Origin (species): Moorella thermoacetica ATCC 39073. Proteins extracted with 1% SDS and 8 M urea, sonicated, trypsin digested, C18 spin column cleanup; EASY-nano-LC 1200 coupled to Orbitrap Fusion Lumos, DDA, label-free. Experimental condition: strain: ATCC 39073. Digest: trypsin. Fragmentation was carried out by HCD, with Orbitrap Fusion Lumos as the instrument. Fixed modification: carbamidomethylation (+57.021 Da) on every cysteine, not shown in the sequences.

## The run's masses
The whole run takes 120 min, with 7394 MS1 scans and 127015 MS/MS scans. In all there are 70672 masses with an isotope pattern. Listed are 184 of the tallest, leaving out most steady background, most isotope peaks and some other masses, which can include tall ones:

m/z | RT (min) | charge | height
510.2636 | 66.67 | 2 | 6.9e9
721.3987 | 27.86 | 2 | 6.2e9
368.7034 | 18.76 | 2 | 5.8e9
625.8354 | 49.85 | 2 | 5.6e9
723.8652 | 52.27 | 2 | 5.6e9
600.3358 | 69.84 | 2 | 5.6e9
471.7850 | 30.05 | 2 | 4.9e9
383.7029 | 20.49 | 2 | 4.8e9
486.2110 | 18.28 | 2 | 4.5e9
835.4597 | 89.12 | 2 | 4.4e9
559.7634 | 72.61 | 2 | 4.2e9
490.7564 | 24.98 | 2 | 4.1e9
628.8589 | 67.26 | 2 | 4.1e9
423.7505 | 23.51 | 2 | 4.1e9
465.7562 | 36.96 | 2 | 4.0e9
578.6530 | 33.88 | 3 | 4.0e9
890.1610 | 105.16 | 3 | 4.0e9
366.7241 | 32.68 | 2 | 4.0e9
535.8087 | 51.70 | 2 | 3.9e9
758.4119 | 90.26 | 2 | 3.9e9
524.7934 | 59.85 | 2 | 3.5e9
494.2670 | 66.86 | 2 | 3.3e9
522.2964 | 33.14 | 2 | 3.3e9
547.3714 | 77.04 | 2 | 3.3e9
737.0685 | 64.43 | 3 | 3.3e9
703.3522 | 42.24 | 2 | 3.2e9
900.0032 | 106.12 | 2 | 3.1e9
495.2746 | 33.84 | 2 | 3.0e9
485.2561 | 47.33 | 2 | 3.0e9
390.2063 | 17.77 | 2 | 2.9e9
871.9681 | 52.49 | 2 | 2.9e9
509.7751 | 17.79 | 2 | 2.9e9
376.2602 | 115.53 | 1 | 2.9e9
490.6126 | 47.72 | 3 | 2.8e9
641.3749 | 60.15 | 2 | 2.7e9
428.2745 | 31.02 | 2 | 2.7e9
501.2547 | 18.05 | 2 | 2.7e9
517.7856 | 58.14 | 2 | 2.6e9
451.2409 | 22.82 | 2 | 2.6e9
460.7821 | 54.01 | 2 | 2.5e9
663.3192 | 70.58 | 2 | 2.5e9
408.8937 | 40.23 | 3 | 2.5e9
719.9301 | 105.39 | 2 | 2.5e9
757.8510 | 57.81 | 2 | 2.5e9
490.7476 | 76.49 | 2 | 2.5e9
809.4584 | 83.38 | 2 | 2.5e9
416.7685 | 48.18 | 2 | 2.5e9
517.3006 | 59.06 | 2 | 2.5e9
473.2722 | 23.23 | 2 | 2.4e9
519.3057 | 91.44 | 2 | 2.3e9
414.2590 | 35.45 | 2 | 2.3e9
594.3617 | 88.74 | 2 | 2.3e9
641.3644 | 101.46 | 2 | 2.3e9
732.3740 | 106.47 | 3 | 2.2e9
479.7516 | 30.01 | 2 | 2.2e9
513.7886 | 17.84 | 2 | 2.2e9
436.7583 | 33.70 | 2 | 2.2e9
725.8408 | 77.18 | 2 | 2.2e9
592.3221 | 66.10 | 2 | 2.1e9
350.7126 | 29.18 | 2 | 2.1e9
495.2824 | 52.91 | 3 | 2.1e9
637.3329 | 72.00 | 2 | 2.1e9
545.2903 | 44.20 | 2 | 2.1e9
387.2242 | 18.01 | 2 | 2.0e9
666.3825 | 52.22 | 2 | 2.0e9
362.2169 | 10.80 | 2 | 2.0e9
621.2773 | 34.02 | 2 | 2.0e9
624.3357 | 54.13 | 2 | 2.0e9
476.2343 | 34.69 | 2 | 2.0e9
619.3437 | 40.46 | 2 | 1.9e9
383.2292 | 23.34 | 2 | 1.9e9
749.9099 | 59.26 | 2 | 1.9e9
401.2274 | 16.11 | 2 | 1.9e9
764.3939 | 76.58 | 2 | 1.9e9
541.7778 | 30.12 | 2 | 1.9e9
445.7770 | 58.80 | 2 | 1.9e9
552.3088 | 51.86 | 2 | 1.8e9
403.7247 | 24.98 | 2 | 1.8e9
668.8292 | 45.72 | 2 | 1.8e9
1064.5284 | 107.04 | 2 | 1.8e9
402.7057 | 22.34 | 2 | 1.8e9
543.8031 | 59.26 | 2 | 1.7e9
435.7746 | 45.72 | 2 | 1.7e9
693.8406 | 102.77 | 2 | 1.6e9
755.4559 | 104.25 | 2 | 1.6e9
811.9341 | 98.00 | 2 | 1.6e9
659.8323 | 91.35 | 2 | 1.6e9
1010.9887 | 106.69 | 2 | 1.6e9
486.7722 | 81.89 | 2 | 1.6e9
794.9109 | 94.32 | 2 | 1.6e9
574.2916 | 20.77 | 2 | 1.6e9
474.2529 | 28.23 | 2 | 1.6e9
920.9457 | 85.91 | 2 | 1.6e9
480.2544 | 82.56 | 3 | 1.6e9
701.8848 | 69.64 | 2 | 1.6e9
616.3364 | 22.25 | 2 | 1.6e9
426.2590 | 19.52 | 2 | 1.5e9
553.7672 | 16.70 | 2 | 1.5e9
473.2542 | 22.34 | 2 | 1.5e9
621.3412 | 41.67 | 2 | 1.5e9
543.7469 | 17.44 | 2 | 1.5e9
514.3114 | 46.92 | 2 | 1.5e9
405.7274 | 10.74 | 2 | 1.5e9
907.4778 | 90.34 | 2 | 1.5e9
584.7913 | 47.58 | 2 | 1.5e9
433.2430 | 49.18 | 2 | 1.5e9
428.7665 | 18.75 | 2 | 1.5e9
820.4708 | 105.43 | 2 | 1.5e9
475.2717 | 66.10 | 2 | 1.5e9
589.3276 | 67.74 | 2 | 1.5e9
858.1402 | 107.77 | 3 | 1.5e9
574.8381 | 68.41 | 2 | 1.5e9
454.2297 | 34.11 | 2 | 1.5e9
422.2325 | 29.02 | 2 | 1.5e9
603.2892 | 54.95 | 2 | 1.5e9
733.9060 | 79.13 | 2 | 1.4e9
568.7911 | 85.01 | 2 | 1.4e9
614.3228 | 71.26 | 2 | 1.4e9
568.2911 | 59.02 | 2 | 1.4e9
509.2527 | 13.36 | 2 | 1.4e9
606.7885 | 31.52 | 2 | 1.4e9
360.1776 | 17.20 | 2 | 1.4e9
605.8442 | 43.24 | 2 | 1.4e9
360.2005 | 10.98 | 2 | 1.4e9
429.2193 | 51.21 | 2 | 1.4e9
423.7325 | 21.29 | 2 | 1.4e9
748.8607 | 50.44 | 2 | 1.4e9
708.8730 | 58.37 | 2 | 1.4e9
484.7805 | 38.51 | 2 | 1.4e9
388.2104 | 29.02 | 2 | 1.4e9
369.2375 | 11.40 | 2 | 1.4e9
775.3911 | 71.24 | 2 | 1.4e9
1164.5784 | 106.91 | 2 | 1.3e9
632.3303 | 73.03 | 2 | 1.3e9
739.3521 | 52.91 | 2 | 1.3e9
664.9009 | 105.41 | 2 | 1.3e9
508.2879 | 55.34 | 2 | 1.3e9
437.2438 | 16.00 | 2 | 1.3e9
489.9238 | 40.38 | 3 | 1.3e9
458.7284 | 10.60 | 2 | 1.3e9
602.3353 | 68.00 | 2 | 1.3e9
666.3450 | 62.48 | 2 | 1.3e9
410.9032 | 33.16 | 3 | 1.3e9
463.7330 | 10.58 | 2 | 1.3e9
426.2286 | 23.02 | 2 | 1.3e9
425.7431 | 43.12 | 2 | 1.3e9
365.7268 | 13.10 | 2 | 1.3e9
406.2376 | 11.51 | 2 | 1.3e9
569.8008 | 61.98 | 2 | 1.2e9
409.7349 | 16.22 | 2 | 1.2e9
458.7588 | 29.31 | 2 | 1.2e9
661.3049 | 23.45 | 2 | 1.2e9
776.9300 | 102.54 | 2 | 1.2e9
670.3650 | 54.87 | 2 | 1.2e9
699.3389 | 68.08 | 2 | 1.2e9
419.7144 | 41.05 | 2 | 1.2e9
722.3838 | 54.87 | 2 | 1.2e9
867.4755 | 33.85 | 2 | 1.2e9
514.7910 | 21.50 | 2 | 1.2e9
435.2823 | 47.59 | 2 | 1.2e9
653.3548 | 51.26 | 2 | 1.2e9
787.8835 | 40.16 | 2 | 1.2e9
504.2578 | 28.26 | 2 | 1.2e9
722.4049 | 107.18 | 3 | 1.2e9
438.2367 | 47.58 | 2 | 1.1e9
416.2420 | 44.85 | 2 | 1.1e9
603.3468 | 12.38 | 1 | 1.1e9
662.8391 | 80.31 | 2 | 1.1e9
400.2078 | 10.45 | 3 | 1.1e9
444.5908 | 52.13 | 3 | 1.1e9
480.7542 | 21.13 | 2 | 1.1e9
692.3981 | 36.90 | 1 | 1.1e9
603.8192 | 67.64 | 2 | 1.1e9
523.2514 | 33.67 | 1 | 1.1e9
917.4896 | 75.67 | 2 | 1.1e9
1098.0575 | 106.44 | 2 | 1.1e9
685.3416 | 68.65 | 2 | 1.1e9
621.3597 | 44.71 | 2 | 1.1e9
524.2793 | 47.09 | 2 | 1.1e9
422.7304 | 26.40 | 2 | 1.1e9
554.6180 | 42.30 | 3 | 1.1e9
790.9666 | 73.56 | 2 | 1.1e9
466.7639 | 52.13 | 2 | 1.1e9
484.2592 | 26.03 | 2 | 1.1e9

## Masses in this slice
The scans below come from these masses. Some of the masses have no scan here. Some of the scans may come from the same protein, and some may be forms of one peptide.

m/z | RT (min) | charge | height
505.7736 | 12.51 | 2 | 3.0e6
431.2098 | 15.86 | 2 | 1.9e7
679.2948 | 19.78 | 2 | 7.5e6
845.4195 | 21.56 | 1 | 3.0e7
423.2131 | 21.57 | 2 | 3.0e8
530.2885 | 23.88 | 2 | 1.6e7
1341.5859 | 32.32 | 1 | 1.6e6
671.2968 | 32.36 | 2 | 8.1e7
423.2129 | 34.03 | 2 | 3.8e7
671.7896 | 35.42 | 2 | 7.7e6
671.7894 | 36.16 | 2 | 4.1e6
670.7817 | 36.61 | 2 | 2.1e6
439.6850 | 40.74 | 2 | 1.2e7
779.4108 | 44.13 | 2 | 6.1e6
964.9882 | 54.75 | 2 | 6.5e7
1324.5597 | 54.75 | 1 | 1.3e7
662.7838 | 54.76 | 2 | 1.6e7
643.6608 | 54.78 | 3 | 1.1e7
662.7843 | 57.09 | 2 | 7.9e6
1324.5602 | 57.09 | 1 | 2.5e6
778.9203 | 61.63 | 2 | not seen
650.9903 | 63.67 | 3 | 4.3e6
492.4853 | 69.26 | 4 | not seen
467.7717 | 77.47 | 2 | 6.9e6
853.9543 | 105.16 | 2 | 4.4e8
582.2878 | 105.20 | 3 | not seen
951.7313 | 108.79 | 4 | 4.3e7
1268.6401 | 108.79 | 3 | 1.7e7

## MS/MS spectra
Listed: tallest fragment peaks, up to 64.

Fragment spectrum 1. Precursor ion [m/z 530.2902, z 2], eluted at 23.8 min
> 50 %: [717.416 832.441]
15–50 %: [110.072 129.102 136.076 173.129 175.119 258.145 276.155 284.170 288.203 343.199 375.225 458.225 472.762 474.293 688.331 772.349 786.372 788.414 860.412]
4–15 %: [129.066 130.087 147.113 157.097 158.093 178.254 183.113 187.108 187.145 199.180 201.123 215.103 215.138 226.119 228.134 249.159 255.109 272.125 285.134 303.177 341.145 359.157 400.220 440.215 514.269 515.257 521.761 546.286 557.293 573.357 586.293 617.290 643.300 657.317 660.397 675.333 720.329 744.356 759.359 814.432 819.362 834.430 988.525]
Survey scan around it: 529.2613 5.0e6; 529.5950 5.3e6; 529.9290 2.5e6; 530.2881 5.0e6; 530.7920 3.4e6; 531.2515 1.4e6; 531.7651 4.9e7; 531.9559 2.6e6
Top candidate: AGVDGSVVVEK
Certainty: confident
From: Chaperonin GroEL 2 (groEL2, Q2RGL8)
Explained peaks: y1+ 147.113, y2+ 276.155, y3+ 375.225, y4+ 474.293, y5+ 573.357, y6+ 660.397, y7+ 717.416, y8+ 832.441, y10+ 988.525, b2+ 129.066, b3+ 228.134, y1-H2O+ 129.102, y1-NH3+ 130.087, y2-H2O+ 258.145, y8-H2O+ 814.432, internal GVD 272.125, internal GSVV 343.199, internal VDGS 359.157

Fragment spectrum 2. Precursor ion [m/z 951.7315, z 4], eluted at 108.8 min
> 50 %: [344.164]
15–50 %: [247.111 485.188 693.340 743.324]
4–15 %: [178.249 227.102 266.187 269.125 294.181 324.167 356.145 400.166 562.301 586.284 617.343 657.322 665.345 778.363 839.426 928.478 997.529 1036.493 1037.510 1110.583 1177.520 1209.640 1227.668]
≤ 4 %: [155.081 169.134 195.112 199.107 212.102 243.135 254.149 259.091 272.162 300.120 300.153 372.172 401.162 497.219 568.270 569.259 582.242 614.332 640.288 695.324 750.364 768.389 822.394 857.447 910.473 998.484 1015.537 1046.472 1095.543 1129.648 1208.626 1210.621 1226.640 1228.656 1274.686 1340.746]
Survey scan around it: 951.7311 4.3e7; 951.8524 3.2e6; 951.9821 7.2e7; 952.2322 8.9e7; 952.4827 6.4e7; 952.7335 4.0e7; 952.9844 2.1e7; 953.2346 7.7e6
Top candidate: SALENAASIASLVLTTESLIADIPEEEPPVPGGGMPPM
Certainty: probable
From: Chaperonin GroEL 2 (groEL2, Q2RGL8)
Explained peaks: y2+ 247.111, y3+ 344.164, y8+ 743.324, y11+ 1036.493, b3+ 272.162, b6+ 586.284, b7+ 657.322, b9+ 857.447, b10+ 928.478, b13+ 1227.668, b14+ 1340.746, b3-H2O+ 254.149, b6-H2O+ 568.270, b6-NH3+ 569.259, b7-NH3+ 640.288, b9-H2O+ 839.426, b10-H2O+ 910.473, b11-NH3+ 998.484, b12-H2O+ 1110.583, b13-H2O+ 1209.640, b13-NH3+ 1210.621, internal PG 155.081, internal PP 195.112, internal PE-CO 199.107, internal PGG 212.102, internal PE 227.102, internal LE 243.135, internal EE 259.091, internal PGGG 269.125, internal PPV 294.181, internal PEE 356.145, internal PGGGM 400.166, internal PEEE 485.188, internal PGGGMP 497.219, internal PEEEP 582.242

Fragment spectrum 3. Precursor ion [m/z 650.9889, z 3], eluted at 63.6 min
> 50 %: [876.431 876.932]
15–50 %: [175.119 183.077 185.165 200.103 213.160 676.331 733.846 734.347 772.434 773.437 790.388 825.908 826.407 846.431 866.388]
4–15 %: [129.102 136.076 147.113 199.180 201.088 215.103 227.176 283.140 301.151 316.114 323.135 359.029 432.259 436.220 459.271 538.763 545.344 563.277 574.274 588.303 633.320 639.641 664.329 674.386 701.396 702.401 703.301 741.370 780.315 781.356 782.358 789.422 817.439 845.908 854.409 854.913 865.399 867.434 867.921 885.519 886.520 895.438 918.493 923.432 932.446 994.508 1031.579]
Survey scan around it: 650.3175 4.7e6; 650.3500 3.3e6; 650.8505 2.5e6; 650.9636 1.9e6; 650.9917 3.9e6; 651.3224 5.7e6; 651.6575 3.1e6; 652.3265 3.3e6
Top candidate: AQTALDGVQAQGDELTGVR plus a sodium ion in place of a proton (+21.982 Da), site not determined
Certainty: probable
From: Chaperonin GroEL 2 (groEL2, Q2RGL8)
Explained peaks: y1+ 175.119, y4+ 432.259, y5+ 545.344, y6+ 674.386, y8+ 846.431, y14++ 733.846, y15++ 790.388, y16++ 825.908, y17++ 876.431, b2+ 200.103, b3+ 301.151, y17-H2O++ 867.434, y17-NH3++ 867.921, b2-NH3+ 183.077, b3-H2O+ 283.140, y14++ isotope 734.347, y16++ isotope 826.407, y17++ isotope 876.932

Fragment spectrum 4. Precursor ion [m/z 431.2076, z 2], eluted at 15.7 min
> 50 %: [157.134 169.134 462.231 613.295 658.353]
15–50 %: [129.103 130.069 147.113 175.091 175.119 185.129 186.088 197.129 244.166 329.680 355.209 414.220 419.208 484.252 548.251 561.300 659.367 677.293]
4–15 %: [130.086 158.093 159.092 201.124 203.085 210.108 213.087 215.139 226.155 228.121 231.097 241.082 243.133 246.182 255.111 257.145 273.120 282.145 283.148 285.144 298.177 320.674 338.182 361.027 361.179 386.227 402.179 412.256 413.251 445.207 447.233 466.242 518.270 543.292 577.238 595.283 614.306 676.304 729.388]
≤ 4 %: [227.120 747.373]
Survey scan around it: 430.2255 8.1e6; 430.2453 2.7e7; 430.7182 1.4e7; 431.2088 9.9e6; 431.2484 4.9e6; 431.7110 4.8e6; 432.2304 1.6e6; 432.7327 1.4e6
Top candidate: ALEEPM(+15.99)R
Certainty: probable
From: Chaperonin GroEL 2 (groEL2, Q2RGL8)
Explained peaks: y1+ 175.119, y3+ 419.208, y4+ 548.251, y5+ 677.293, b2+ 185.129, y1-NH3+ 158.093, y3-CH4SO+ 355.209, y3-NH3+ 402.179, y4-CH4SO+ 484.252, y5-CH4SO+ 613.295, a2+ 157.134

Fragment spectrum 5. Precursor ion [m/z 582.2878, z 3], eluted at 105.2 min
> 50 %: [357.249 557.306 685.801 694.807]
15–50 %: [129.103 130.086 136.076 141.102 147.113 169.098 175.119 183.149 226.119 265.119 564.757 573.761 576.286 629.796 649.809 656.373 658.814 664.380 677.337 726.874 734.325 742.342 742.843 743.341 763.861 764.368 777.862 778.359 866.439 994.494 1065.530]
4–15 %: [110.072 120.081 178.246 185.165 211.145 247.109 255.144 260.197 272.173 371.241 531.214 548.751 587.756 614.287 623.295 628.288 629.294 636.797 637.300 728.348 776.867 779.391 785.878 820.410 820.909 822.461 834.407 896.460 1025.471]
Top candidate: EYVNLFEAGIVDPLK plus a calcium ion in place of two protons (+37.947 Da), site not determined
Certainty: possible
From: Chaperonin GroEL 2 (groEL2, Q2RGL8), if the peptide is right
Explained peaks: y1+ 147.113, y2+ 260.197, y3+ 357.249, y12++ 677.337, y13++ 726.874, y1-H2O+ 129.103, y1-NH3+ 130.086, a2+ 265.119, prec-H2O+++ 576.286, immonium F 120.081, immonium Y 136.076

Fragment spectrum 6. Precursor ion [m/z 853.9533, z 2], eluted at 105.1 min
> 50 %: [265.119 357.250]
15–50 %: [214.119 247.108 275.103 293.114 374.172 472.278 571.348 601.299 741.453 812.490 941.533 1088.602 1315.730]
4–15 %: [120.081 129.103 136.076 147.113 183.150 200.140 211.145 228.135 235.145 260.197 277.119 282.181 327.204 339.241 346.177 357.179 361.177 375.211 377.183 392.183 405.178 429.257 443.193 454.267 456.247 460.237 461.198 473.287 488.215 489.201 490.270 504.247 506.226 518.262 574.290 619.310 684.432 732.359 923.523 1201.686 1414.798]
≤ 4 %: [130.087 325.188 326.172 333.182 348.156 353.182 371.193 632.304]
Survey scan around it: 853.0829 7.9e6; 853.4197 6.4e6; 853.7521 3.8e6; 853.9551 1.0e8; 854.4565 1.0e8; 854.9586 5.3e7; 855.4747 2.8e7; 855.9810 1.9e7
Top candidate: EYVNLFEAGIVDPLK
Certainty: confident
From: Chaperonin GroEL 2 (groEL2, Q2RGL8)
Explained peaks: y1+ 147.113, y2+ 260.197, y3+ 357.250, y4+ 472.278, y5+ 571.348, y6+ 684.432, y7+ 741.453, y8+ 812.490, y9+ 941.533, y10+ 1088.602, y11+ 1201.686, y12+ 1315.730, y13+ 1414.798, b2+ 293.114, b3+ 392.183, b4+ 506.226, b5+ 619.310, y1-H2O+ 129.103, y1-NH3+ 130.087, y3-H2O+ 339.241, y4-H2O+ 454.267, y9-H2O+ 923.523, b2-H2O+ 275.103, b3-H2O+ 374.172, b4-H2O+ 488.215, b4-NH3+ 489.201, b5-H2O+ 601.299, a2+ 265.119, internal PL-CO 183.150, internal NL-CO 200.140, internal PL 211.145, internal VN 214.119, internal NL 228.135, internal FE 277.119, internal DPL 326.172, internal VNL 327.204, internal FEA 348.156, internal EAGI 371.193, internal YVN 377.183, internal FEAG 405.178, internal YVNL 490.270, internal NLFE 504.247, immonium F 120.081, immonium Y 136.076

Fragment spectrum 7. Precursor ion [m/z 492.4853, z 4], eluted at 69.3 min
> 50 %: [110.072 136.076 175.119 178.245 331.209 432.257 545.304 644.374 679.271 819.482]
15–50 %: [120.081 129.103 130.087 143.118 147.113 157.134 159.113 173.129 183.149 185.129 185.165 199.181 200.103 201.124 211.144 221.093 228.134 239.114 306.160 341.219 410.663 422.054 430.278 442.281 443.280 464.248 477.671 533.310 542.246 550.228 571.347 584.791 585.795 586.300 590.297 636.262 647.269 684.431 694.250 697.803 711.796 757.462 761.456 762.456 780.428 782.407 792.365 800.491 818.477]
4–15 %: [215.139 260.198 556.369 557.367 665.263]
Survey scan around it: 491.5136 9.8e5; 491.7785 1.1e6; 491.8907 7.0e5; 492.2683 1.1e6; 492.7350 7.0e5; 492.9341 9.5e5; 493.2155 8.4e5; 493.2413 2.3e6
Top candidate: AQTALDGVQAQGDELTGVR with a calcium ion in place of two protons (+37.947 Da) (unlocalised)
Certainty: possible
From: Chaperonin GroEL 2 (groEL2, Q2RGL8), if the peptide is right
Explained peaks: y1+ 175.119, y3+ 331.209, y4+ 432.257, y10++ 542.246, b2+ 200.103

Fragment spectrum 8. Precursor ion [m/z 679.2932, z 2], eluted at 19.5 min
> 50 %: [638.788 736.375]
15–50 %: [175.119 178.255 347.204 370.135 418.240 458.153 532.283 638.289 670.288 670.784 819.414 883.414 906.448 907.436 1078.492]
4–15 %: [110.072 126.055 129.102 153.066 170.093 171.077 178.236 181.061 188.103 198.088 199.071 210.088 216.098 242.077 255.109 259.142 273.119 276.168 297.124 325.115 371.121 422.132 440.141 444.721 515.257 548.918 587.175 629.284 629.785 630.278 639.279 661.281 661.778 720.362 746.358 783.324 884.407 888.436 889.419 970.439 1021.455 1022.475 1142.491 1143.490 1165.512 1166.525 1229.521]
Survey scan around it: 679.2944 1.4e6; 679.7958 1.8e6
Top candidate: QSGDSM(+15.99)GFNAATR
Certainty: confident
From: Chaperonin GroEL 2 (groEL2, Q2RGL8)
Explained peaks: y1+ 175.119, y2+ 276.168, y3+ 347.204, y4+ 418.240, y5+ 532.283, y7+ 736.375, y8+ 883.414, y9+ 970.439, y11+ 1142.491, y12+ 1229.521, b2+ 216.098, b3+ 273.119, y2-NH3+ 259.142, y5-NH3+ 515.257, y8-CH4SO+ 819.414, y9-CH4SO+ 906.448, y11-CH4SO+ 1078.492, b2-H2O+ 198.088, b2-NH3+ 199.071, b3-H2O+ 255.109, b4-H2O+ 370.135, b4-NH3+ 371.121, b5-NH3+ 458.153, a2+ 188.103, prec-H2O++ 670.288, prec-NH3++ 670.784, y11+ isotope 1143.490

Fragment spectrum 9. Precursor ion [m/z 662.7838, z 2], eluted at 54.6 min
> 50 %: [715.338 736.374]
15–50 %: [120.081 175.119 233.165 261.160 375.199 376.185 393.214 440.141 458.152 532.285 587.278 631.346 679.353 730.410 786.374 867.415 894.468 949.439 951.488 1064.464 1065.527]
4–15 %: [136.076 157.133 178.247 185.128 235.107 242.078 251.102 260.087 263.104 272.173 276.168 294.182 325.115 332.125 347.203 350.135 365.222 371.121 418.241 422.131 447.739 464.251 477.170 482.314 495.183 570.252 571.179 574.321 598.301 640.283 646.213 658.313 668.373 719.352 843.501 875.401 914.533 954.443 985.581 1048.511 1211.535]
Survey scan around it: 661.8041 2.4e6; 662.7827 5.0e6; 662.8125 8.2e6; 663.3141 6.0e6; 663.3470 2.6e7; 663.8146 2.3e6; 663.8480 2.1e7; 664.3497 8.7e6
Against scan 8, this peptide measures about 33.02 Da lighter. Recurring here: scan 8's y1+, y2+, y3+, y4+, y5+ and y7+.
Top candidate: (-17.03)-QSGDSMGFNAATR
Certainty: confident
From: Chaperonin GroEL 2 (groEL2, Q2RGL8)
Explained peaks: y1+ 175.119, y2+ 276.168, y3+ 347.203, y4+ 418.241, y5+ 532.285, y6+ 679.353, y7+ 736.374, y8+ 867.415, y9+ 954.443, b4+ 371.121, b5+ 458.152, b7+ 646.213, y7-NH3+ 719.352, b5-H2O+ 440.141, b6-H2O+ 571.179, internal SGD-H2O 242.078, internal SGD 260.087, immonium F 120.081
Looks chimeric with: LFNGPEGEPLPR (2+), giving b2+ 261.160, y2+ 272.173, y6+ 668.373, b7+ 715.338, y8+ 894.468, y9+ 951.488, y10+ 1065.527

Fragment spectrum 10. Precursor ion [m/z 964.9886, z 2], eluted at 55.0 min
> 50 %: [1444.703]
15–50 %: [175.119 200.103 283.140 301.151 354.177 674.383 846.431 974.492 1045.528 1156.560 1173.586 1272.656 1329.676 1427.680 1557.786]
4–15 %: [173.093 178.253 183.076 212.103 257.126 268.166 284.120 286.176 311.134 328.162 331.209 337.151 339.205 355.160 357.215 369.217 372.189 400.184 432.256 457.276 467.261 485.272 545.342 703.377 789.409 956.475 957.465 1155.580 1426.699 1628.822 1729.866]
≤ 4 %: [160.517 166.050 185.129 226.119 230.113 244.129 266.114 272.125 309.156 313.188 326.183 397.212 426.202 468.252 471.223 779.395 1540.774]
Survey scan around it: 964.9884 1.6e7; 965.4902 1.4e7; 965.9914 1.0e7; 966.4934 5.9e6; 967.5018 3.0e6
Relative to scan 3, this peptide measures about 21.98 Da lighter. Recurring here: scan 3's b2+, b3+, y1+, y4+, y5+, y6+ and y8+. Shifted by that mass, divided by the ion's charge: scan 3's y15++ to 779.395.
Top candidate: AQTALDGVQAQGDELTGVR
Certainty: confident
From: Chaperonin GroEL 2 (groEL2, Q2RGL8)
Explained peaks: y1+ 175.119, y3+ 331.209, y4+ 432.256, y5+ 545.342, y6+ 674.383, y7+ 789.409, y8+ 846.431, y9+ 974.492, y10+ 1045.528, y11+ 1173.586, y12+ 1272.656, y13+ 1329.676, y14+ 1444.703, y15+ 1557.786, y15++ 779.395, y16+ 1628.822, y17+ 1729.866, b2+ 200.103, b3+ 301.151, b4+ 372.189, b5+ 485.272, y9-NH3+ 957.465, y11-H2O+ 1155.580, y11-NH3+ 1156.560, y14-H2O+ 1426.699, y14-NH3+ 1427.680, y15-NH3+ 1540.774, b2-NH3+ 183.076, b3-H2O+ 283.140, b4-H2O+ 354.177, b4-NH3+ 355.160, b5-H2O+ 467.261, a5+ 457.276, prec-NH3++ 956.475, internal TA 173.093, internal AL 185.129, internal QT-H2O 212.103, internal QT 230.113, internal AQG 257.126, internal TAL-H2O 268.166, internal DGV 272.125, internal TAL 286.176, internal QAQ 328.162, internal DGVQ 400.184

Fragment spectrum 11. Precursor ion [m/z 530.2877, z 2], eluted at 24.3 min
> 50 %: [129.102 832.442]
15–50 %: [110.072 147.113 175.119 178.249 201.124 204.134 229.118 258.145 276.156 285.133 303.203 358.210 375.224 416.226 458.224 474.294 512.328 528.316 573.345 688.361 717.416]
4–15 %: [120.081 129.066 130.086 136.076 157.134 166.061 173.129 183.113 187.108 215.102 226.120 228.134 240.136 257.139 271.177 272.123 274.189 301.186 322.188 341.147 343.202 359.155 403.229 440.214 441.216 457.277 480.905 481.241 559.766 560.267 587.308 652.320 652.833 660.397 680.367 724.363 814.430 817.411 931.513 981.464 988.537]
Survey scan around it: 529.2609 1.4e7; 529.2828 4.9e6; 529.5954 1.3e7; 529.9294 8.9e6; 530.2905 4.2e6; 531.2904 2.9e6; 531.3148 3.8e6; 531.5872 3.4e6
Same precursor as scan 1 and at about the same time. Shared peaks include that scan's y1+, y2+, y3+, y4+, y6+, y7+, y8+ and y10+.
Top candidate: AGVDGSVVVEK
Certainty: confident
From: Chaperonin GroEL 2 (groEL2, Q2RGL8)
Explained peaks: y1+ 147.113, y2+ 276.156, y3+ 375.224, y4+ 474.294, y6+ 660.397, y7+ 717.416, y8+ 832.442, y9+ 931.513, y10+ 988.537, b2+ 129.066, b3+ 228.134, y1-H2O+ 129.102, y1-NH3+ 130.086, y2-H2O+ 258.145, y6-NH3++ 322.188, y8-H2O+ 814.430, internal GVD 272.123, internal VDGS 359.155

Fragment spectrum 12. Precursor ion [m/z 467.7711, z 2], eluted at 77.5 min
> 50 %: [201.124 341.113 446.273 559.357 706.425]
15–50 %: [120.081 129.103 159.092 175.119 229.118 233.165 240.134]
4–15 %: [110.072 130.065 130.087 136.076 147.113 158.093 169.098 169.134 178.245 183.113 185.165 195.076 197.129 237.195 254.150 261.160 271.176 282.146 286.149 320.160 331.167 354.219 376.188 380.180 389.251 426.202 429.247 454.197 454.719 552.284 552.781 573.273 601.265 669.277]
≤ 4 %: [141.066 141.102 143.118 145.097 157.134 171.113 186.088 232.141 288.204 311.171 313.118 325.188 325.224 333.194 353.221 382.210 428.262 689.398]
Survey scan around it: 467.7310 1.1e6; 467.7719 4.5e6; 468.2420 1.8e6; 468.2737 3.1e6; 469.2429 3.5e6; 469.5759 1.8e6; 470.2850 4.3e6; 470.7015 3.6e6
Top candidate: DLFIGTLR
Certainty: confident
From: Iron export permease protein FetB (Moth_1171, Q2RJA4)
Explained peaks: y1+ 175.119, y2+ 288.204, y3+ 389.251, y4+ 446.273, y5+ 559.357, y6+ 706.425, b2+ 229.118, b3+ 376.188, y1-NH3+ 158.093, y2-NH3+ 271.176, y4-H2O+ 428.262, y4-NH3+ 429.247, y6-NH3+ 689.398, a2+ 201.124, internal IG-CO 143.118, internal IG 171.113, internal LF-CO 233.165, internal LF 261.160, immonium F 120.081

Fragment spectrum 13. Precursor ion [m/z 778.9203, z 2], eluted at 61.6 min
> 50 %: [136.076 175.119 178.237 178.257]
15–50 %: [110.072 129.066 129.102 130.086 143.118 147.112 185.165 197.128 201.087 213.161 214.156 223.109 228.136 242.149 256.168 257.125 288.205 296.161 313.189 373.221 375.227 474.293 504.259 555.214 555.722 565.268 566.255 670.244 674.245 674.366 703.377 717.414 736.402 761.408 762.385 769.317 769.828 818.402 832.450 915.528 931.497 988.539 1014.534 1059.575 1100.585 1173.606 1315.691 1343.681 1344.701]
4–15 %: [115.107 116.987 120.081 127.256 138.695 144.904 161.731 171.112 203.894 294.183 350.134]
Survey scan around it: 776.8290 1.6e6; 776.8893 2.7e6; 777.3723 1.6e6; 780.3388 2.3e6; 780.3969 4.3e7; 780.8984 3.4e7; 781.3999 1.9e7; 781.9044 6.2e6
Against scan 1, this peptide measures about 497.26 Da heavier. Recurring here: scan 1's y1+, y3+, y4+, y7+, y8+ and y10+.
Top candidate: QIAANAGVDGSVVVEK
Certainty: confident
From: Chaperonin GroEL 2 (groEL2, Q2RGL8)
Explained peaks: y1+ 147.112, y3+ 375.227, y4+ 474.293, y7+ 717.414, y8+ 832.450, y9+ 931.497, y10+ 988.539, y11+ 1059.575, y12+ 1173.606, y14+ 1315.691, b2+ 242.149, b3+ 313.189, y1-H2O+ 129.102, y1-NH3+ 130.086, b3-NH3+ 296.161, a2+ 214.156, internal AGV 228.136, internal IAA 256.168, internal AAN 257.125
Looks chimeric with: LVGADGQQLGIMPTR (2+), giving y1+ 175.119, b2+ 213.161, y3+ 373.221, y4+ 504.259, y6+ 674.366, y10+ 1100.585, y13+ 1343.681

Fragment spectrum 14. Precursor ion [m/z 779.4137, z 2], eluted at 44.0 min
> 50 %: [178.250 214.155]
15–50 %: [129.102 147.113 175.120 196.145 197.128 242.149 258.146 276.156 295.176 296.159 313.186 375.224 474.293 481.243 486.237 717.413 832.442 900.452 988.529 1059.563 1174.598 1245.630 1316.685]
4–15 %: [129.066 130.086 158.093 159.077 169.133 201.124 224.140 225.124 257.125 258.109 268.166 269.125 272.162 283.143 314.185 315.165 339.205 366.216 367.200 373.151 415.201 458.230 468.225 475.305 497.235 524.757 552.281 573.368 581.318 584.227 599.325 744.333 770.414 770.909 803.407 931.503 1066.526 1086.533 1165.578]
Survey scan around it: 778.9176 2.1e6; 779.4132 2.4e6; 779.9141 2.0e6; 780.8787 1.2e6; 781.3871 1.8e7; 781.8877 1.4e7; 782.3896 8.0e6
Compared with scan 13, this peptide measures about 0.99 Da heavier. Recurring here: scan 13's y1+, y3+, y4+, y7+, y8+, y9+, y10+ and y11+. Shifted by that mass: that scan's y12+ to 1174.598, y14+ to 1316.685.
Top candidate: QIAAN(+0.98)AGVDGSVVVEK
Certainty: confident
From: Chaperonin GroEL 2 (groEL2, Q2RGL8)
Explained peaks: y1+ 147.113, y2+ 276.156, y3+ 375.224, y4+ 474.293, y5+ 573.368, y7+ 717.413, y8+ 832.442, y9+ 931.503, y10+ 988.529, y11+ 1059.563, y12+ 1174.598, y13+ 1245.630, y14+ 1316.685, b2+ 242.149, b3+ 313.186, y1-H2O+ 129.102, y1-NH3+ 130.086, y2-H2O+ 258.146, b2-H2O+ 224.140, b2-NH3+ 225.124, b3-H2O+ 295.176, b3-NH3+ 296.159, b4-H2O+ 366.216, b4-NH3+ 367.200, b5-H2O+ 481.243, b6-H2O+ 552.281, b12-H2O+ 1066.526, b13-H2O+ 1165.578, a2+ 214.155, prec-H2O++ 770.414, prec-NH3++ 770.909, internal AG 129.066, internal AAN(+0.98) 258.109

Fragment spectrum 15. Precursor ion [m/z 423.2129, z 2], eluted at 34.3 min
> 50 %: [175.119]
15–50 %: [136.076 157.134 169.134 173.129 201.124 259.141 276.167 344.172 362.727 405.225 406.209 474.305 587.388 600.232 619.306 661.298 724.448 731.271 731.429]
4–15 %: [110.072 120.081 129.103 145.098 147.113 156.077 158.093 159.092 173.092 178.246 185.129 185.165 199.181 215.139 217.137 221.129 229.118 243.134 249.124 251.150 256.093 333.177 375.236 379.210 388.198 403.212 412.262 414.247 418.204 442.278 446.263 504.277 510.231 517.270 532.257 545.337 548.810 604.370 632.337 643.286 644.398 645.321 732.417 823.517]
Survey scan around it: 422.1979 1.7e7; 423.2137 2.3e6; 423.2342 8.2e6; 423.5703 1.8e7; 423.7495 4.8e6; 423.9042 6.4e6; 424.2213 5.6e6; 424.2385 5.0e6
Compared with scan 4, the neutral mass is about 15.99 Da lighter. The peaks in common include scan 4's b2+ and y1+. Moved by the same mass: scan 4's y3+ to 403.212, y4+ to 532.257, y5+ to 661.298.
Top candidate: ALEEPMR
Certainty: confident
From: Chaperonin GroEL 2 (groEL2, Q2RGL8)
Explained peaks: y1+ 175.119, y3+ 403.212, y4+ 532.257, y5+ 661.298, b2+ 185.129, y1-NH3+ 158.093, y5-H2O+ 643.286, a2+ 157.134

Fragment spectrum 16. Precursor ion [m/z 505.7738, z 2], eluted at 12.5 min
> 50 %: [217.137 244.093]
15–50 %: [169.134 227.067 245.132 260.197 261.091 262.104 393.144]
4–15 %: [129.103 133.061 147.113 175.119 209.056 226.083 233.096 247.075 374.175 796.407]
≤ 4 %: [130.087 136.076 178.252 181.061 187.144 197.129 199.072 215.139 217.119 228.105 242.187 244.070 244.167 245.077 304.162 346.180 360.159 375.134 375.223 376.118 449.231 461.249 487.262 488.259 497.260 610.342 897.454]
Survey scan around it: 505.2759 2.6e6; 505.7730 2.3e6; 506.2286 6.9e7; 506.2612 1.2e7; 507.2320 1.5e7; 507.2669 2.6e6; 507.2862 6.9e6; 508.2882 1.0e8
Top candidate: LTGEINAHR
Certainty: probable
From: Iron export permease protein FetB (Moth_1171, Q2RJA4)
Explained peaks: y1+ 175.119, y4+ 497.260, y5+ 610.342, y7+ 796.407, y8+ 897.454, y8++ 449.231, b2+ 215.139, b2-H2O+ 197.129, a2+ 187.144, a3+ 244.167

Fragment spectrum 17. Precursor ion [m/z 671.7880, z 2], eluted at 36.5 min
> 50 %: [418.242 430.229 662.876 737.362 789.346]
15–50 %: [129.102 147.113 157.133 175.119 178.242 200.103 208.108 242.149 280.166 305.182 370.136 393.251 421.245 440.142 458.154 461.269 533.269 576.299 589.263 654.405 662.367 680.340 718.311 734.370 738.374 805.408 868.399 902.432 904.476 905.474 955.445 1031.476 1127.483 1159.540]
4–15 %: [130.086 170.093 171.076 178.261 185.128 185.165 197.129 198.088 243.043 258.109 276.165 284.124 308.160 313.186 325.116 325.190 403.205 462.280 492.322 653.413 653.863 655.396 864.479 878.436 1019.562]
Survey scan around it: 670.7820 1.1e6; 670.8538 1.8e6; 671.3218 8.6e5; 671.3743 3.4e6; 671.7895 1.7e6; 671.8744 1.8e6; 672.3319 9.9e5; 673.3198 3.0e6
Against scan 8, the neutral mass is about 15.01 Da lighter. The peaks in common include scan 8's y1+, y2+ and y4+. Shifted by that mass: that scan's y8+ to 868.399, y9+ to 955.445, y11+ to 1127.483.
Top candidate: QSGDSMGFN(+0.98)AATR
Certainty: confident
From: Chaperonin GroEL 2 (groEL2, Q2RGL8)
Explained peaks: y1+ 175.119, y2+ 276.165, y4+ 418.242, y5+ 533.269, y6+ 680.340, y7+ 737.362, y8+ 868.399, y9+ 955.445, y11+ 1127.483, b2-H2O+ 198.088, b4-H2O+ 370.136, b5-NH3+ 458.154, internal N(+0.98)AA 258.109

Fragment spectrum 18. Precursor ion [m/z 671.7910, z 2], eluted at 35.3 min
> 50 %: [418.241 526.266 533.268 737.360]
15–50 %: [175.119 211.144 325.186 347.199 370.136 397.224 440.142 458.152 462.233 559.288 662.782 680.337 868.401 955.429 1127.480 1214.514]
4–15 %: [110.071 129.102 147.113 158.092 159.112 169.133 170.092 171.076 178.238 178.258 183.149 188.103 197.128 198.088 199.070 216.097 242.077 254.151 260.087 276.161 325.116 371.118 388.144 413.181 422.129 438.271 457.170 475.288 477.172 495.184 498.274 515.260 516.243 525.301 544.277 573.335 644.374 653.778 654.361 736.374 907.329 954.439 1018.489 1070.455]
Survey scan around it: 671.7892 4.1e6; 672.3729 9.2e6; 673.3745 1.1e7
Same precursor as scan 17. Recurring here: scan 17's y1+, y4+, y5+, y6+, y7+, y8+, y9+ and y11+.
Top candidate: QSGDSMGFN(+0.98)AATR
Certainty: confident
From: Chaperonin GroEL 2 (groEL2, Q2RGL8)
Explained peaks: y1+ 175.119, y3+ 347.199, y4+ 418.241, y5+ 533.268, y6+ 680.337, y7+ 737.360, y8+ 868.401, y9+ 955.429, y10+ 1070.455, y11+ 1127.480, y12+ 1214.514, b2+ 216.097, b4+ 388.144, y1-NH3+ 158.092, y5-H2O+ 515.260, y5-NH3+ 516.243, b2-H2O+ 198.088, b2-NH3+ 199.070, b4-H2O+ 370.136, b4-NH3+ 371.118, b5-H2O+ 457.170, b5-NH3+ 458.152, b9-H2O+ 907.329, a2+ 188.103, prec-H2O++ 662.782, internal SGD-H2O 242.077, internal SGD 260.087

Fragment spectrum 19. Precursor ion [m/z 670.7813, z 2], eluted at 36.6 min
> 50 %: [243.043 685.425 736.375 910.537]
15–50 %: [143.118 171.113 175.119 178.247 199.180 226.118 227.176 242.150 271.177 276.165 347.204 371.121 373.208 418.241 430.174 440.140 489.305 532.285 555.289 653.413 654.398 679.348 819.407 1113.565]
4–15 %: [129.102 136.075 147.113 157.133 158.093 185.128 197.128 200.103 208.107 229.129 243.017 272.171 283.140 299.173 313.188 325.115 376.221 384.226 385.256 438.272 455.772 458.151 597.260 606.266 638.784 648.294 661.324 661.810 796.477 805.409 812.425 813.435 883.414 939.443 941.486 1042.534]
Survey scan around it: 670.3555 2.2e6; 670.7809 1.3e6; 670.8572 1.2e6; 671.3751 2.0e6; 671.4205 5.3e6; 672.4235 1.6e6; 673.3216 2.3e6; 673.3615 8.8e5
Compared with scan 9, the neutral mass is about 15.99 Da heavier. Shared peaks include scan 9's b5+, y1+, y2+, y3+, y4+, y5+, y6+ and y7+. Shifted by that mass: scan 9's y8+ to 883.414.
Top candidate: (-17.03)-QSGDSM(+15.99)GFNAATR
Certainty: confident
From: Chaperonin GroEL 2 (groEL2, Q2RGL8)
Explained peaks: y1+ 175.119, y2+ 276.165, y3+ 347.204, y4+ 418.241, y5+ 532.285, y6+ 679.348, y7+ 736.375, y8+ 883.414, b4+ 371.121, b5+ 458.151, y1-NH3+ 158.093, y8-CH4SO+ 819.407, y12-H2O++ 606.266, b5-H2O+ 440.140, prec-CH4SO++ 638.784

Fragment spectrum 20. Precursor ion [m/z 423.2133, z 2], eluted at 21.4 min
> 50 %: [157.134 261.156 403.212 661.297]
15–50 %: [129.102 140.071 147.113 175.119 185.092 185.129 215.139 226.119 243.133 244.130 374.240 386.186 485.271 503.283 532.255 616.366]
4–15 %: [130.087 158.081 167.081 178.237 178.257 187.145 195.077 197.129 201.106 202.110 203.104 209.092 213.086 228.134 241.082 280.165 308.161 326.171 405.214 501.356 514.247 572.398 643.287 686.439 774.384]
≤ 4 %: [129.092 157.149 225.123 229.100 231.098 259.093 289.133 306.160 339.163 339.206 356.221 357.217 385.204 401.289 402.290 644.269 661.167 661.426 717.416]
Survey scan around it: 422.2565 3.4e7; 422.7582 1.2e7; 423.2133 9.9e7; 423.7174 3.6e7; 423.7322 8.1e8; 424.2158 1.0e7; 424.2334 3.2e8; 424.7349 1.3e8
The same precursor as scan 15, but 13 min earlier. The peaks in common include scan 15's b2+, y1+, y3+, y4+ and y5+.
Top candidate: ALEEPMR
Certainty: confident
From: Chaperonin GroEL 2 (groEL2, Q2RGL8)
Explained peaks: y1+ 175.119, y2+ 306.160, y3+ 403.212, y4+ 532.255, y5+ 661.297, y6+ 774.384, b2+ 185.129, y2-NH3+ 289.133, y3-H2O+ 385.204, y3-NH3+ 386.186, y4-H2O+ 514.247, y5-H2O+ 643.287, y5-NH3+ 644.269, a2+ 157.134
Looks chimeric with: ETLEINK (2+), giving y1+ 147.113, b2+ 231.098, y2+ 261.156, y3+ 374.240, y4+ 503.283, y5+ 616.366, y6+ 717.416

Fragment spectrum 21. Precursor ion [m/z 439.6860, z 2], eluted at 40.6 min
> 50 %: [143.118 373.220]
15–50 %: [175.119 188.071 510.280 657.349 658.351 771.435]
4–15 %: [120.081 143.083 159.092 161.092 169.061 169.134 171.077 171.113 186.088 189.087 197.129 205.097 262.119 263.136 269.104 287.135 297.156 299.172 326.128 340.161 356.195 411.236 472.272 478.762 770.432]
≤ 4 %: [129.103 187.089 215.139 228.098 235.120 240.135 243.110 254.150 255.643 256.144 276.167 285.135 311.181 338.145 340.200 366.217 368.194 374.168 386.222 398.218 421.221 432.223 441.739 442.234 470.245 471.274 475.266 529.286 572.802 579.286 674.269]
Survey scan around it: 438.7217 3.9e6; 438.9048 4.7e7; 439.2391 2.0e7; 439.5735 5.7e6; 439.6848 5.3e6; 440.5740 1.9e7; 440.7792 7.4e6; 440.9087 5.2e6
Top candidate: no reliable match

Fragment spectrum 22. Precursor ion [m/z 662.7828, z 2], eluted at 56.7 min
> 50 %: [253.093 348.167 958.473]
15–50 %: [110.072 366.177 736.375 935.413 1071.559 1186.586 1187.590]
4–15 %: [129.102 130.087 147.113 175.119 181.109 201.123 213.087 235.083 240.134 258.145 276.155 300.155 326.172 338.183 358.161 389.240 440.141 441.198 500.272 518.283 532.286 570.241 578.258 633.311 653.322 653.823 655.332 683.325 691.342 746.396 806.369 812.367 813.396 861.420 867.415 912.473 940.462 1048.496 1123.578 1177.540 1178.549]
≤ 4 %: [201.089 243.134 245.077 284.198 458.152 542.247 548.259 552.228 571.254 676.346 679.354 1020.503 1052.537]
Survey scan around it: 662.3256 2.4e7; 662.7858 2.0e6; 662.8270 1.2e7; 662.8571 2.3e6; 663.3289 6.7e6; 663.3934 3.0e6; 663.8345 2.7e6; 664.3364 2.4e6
Same precursor as scan 9, but 2 min later. The peaks in common include scan 9's b5+, y1+, y5+, y6+, y7+ and y8+.
Top candidate: (-17.03)-QSGDSMGFNAATR
Certainty: probable
From: Chaperonin GroEL 2 (groEL2, Q2RGL8)
Explained peaks: y1+ 175.119, y5+ 532.286, y6+ 679.354, y7+ 736.375, y8+ 867.415, b5+ 458.152, b5-H2O+ 440.141
Looks chimeric with: HDIPDLDELEK (2+), giving y1+ 147.113, b2+ 253.093, y2+ 276.155, b3+ 366.177, y3+ 389.240, y4+ 518.283, b5+ 578.258, y5+ 633.311, b6+ 691.342, y6+ 746.396, b7+ 806.369, y7+ 861.420, b8+ 935.413, y8+ 958.473, b9+ 1048.496, y9+ 1071.559, b10+ 1177.540, y10+ 1186.586

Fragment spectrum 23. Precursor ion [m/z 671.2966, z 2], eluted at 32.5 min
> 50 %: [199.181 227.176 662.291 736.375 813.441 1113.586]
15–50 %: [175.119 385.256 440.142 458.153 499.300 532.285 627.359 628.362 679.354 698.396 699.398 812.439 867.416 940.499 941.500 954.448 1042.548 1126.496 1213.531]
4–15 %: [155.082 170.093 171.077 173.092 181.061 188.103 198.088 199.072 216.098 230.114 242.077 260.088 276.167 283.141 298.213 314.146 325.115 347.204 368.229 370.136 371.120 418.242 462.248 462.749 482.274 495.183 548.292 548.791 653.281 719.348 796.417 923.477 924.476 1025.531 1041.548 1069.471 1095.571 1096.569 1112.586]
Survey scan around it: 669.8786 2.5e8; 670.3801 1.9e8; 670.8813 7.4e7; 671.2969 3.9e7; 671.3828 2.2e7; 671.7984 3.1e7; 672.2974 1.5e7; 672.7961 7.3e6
Relative to scan 17, this peptide measures about 0.98 Da lighter. Shared peaks include that scan's y1+, y2+ and y4+. Moved by the same mass: scan 17's y5+ to 532.285, y6+ to 679.354, y7+ to 736.375, y8+ to 867.416, y9+ to 954.448.
Top candidate: QSGDSMGFNAATR
Certainty: confident
From: Chaperonin GroEL 2 (groEL2, Q2RGL8)
Explained peaks: y1+ 175.119, y2+ 276.167, y3+ 347.204, y4+ 418.242, y5+ 532.285, y6+ 679.354, y7+ 736.375, y8+ 867.416, y9+ 954.448, y10+ 1069.471, y11+ 1126.496, y12+ 1213.531, b2+ 216.098, y7-NH3+ 719.348, b2-H2O+ 198.088, b2-NH3+ 199.072, b4-H2O+ 370.136, b4-NH3+ 371.120, b5-NH3+ 458.153, a2+ 188.103, prec-H2O++ 662.291, internal SGD-H2O 242.077, internal SGD 260.088
Looks chimeric with: LLATQNAQNPIR (2+), giving b2+ 227.176, b3+ 298.213, y3+ 385.256, y4+ 499.300, y5+ 627.359, y6+ 698.396, y7+ 812.439, y8+ 940.499, y9+ 1041.548, y10+ 1112.586

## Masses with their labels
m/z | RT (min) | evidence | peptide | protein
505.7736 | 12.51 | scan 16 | LTGEINAHR | Iron export permease protein FetB (Q2RJA4)
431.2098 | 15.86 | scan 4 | ALEEPM(+15.99)R | groEL2
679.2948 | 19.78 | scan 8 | QSGDSM(+15.99)GFNAATR | groEL2
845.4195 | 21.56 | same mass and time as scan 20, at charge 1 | ALEEPMR | groEL2
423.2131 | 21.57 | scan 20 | ALEEPMR | groEL2
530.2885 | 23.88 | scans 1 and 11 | AGVDGSVVVEK | groEL2
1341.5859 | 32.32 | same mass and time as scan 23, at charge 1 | QSGDSMGFNAATR | groEL2
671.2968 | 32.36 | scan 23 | QSGDSMGFNAATR | groEL2
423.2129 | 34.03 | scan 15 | ALEEPMR | groEL2
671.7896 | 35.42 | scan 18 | QSGDSMGFN(+0.98)AATR | groEL2
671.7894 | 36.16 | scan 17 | QSGDSMGFN(+0.98)AATR | groEL2
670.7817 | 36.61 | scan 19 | (-17.03)-QSGDSM(+15.99)GFNAATR | groEL2
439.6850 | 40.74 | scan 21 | unknown | -
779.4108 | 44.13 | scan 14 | QIAAN(+0.98)AGVDGSVVVEK | groEL2
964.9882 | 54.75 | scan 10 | AQTALDGVQAQGDELTGVR | groEL2
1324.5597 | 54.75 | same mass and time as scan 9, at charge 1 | (-17.03)-QSGDSMGFNAATR | groEL2
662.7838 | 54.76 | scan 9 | (-17.03)-QSGDSMGFNAATR | groEL2
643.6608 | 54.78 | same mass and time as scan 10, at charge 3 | AQTALDGVQAQGDELTGVR | groEL2
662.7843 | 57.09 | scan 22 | (-17.03)-QSGDSMGFNAATR | groEL2
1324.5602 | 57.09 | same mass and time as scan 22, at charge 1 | (-17.03)-QSGDSMGFNAATR | groEL2
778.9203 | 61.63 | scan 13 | QIAANAGVDGSVVVEK | groEL2
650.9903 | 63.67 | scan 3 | AQTALDGVQAQGDELTGVR with a sodium ion in place of a proton (+21.982 Da); the site is not settled | groEL2
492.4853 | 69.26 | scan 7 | AQTALDGVQAQGDELTGVR and a calcium ion in place of two protons (+37.947 Da), position not fixed by the fragments (only a guess) | groEL2, if the peptide is right
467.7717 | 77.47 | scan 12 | DLFIGTLR | Iron export permease protein FetB (Q2RJA4)
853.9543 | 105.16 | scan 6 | EYVNLFEAGIVDPLK | groEL2
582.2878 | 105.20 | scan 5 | EYVNLFEAGIVDPLK, carrying a calcium ion in place of two protons (+37.947 Da) at an undetermined site (only a guess) | groEL2, if the peptide is right
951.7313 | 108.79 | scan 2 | SALENAASIASLVLTTESLIADIPEEEPPVPGGGMPPM | groEL2
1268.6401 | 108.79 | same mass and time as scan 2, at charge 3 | SALENAASIASLVLTTESLIADIPEEEPPVPGGGMPPM | groEL2

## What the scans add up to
- Scans 1, 2, 3, 4, 6, 8, 9, 10, 11, 13, 14, 15, 17, 18, 19, 20, 22 and 23: 7 peptides of Chaperonin GroEL 2 (groEL2, Q2RGL8). These scans cover residues 420-438, 443-465, 468-495 and 499-536 of its 536 residues. Scans 5 and 7 may belong here too.
- Scans 12 and 16: 2 peptides of Iron export permease protein FetB (Moth_1171, Q2RJA4). These scans cover residues 35-42 and 149-157 of its 261 residues.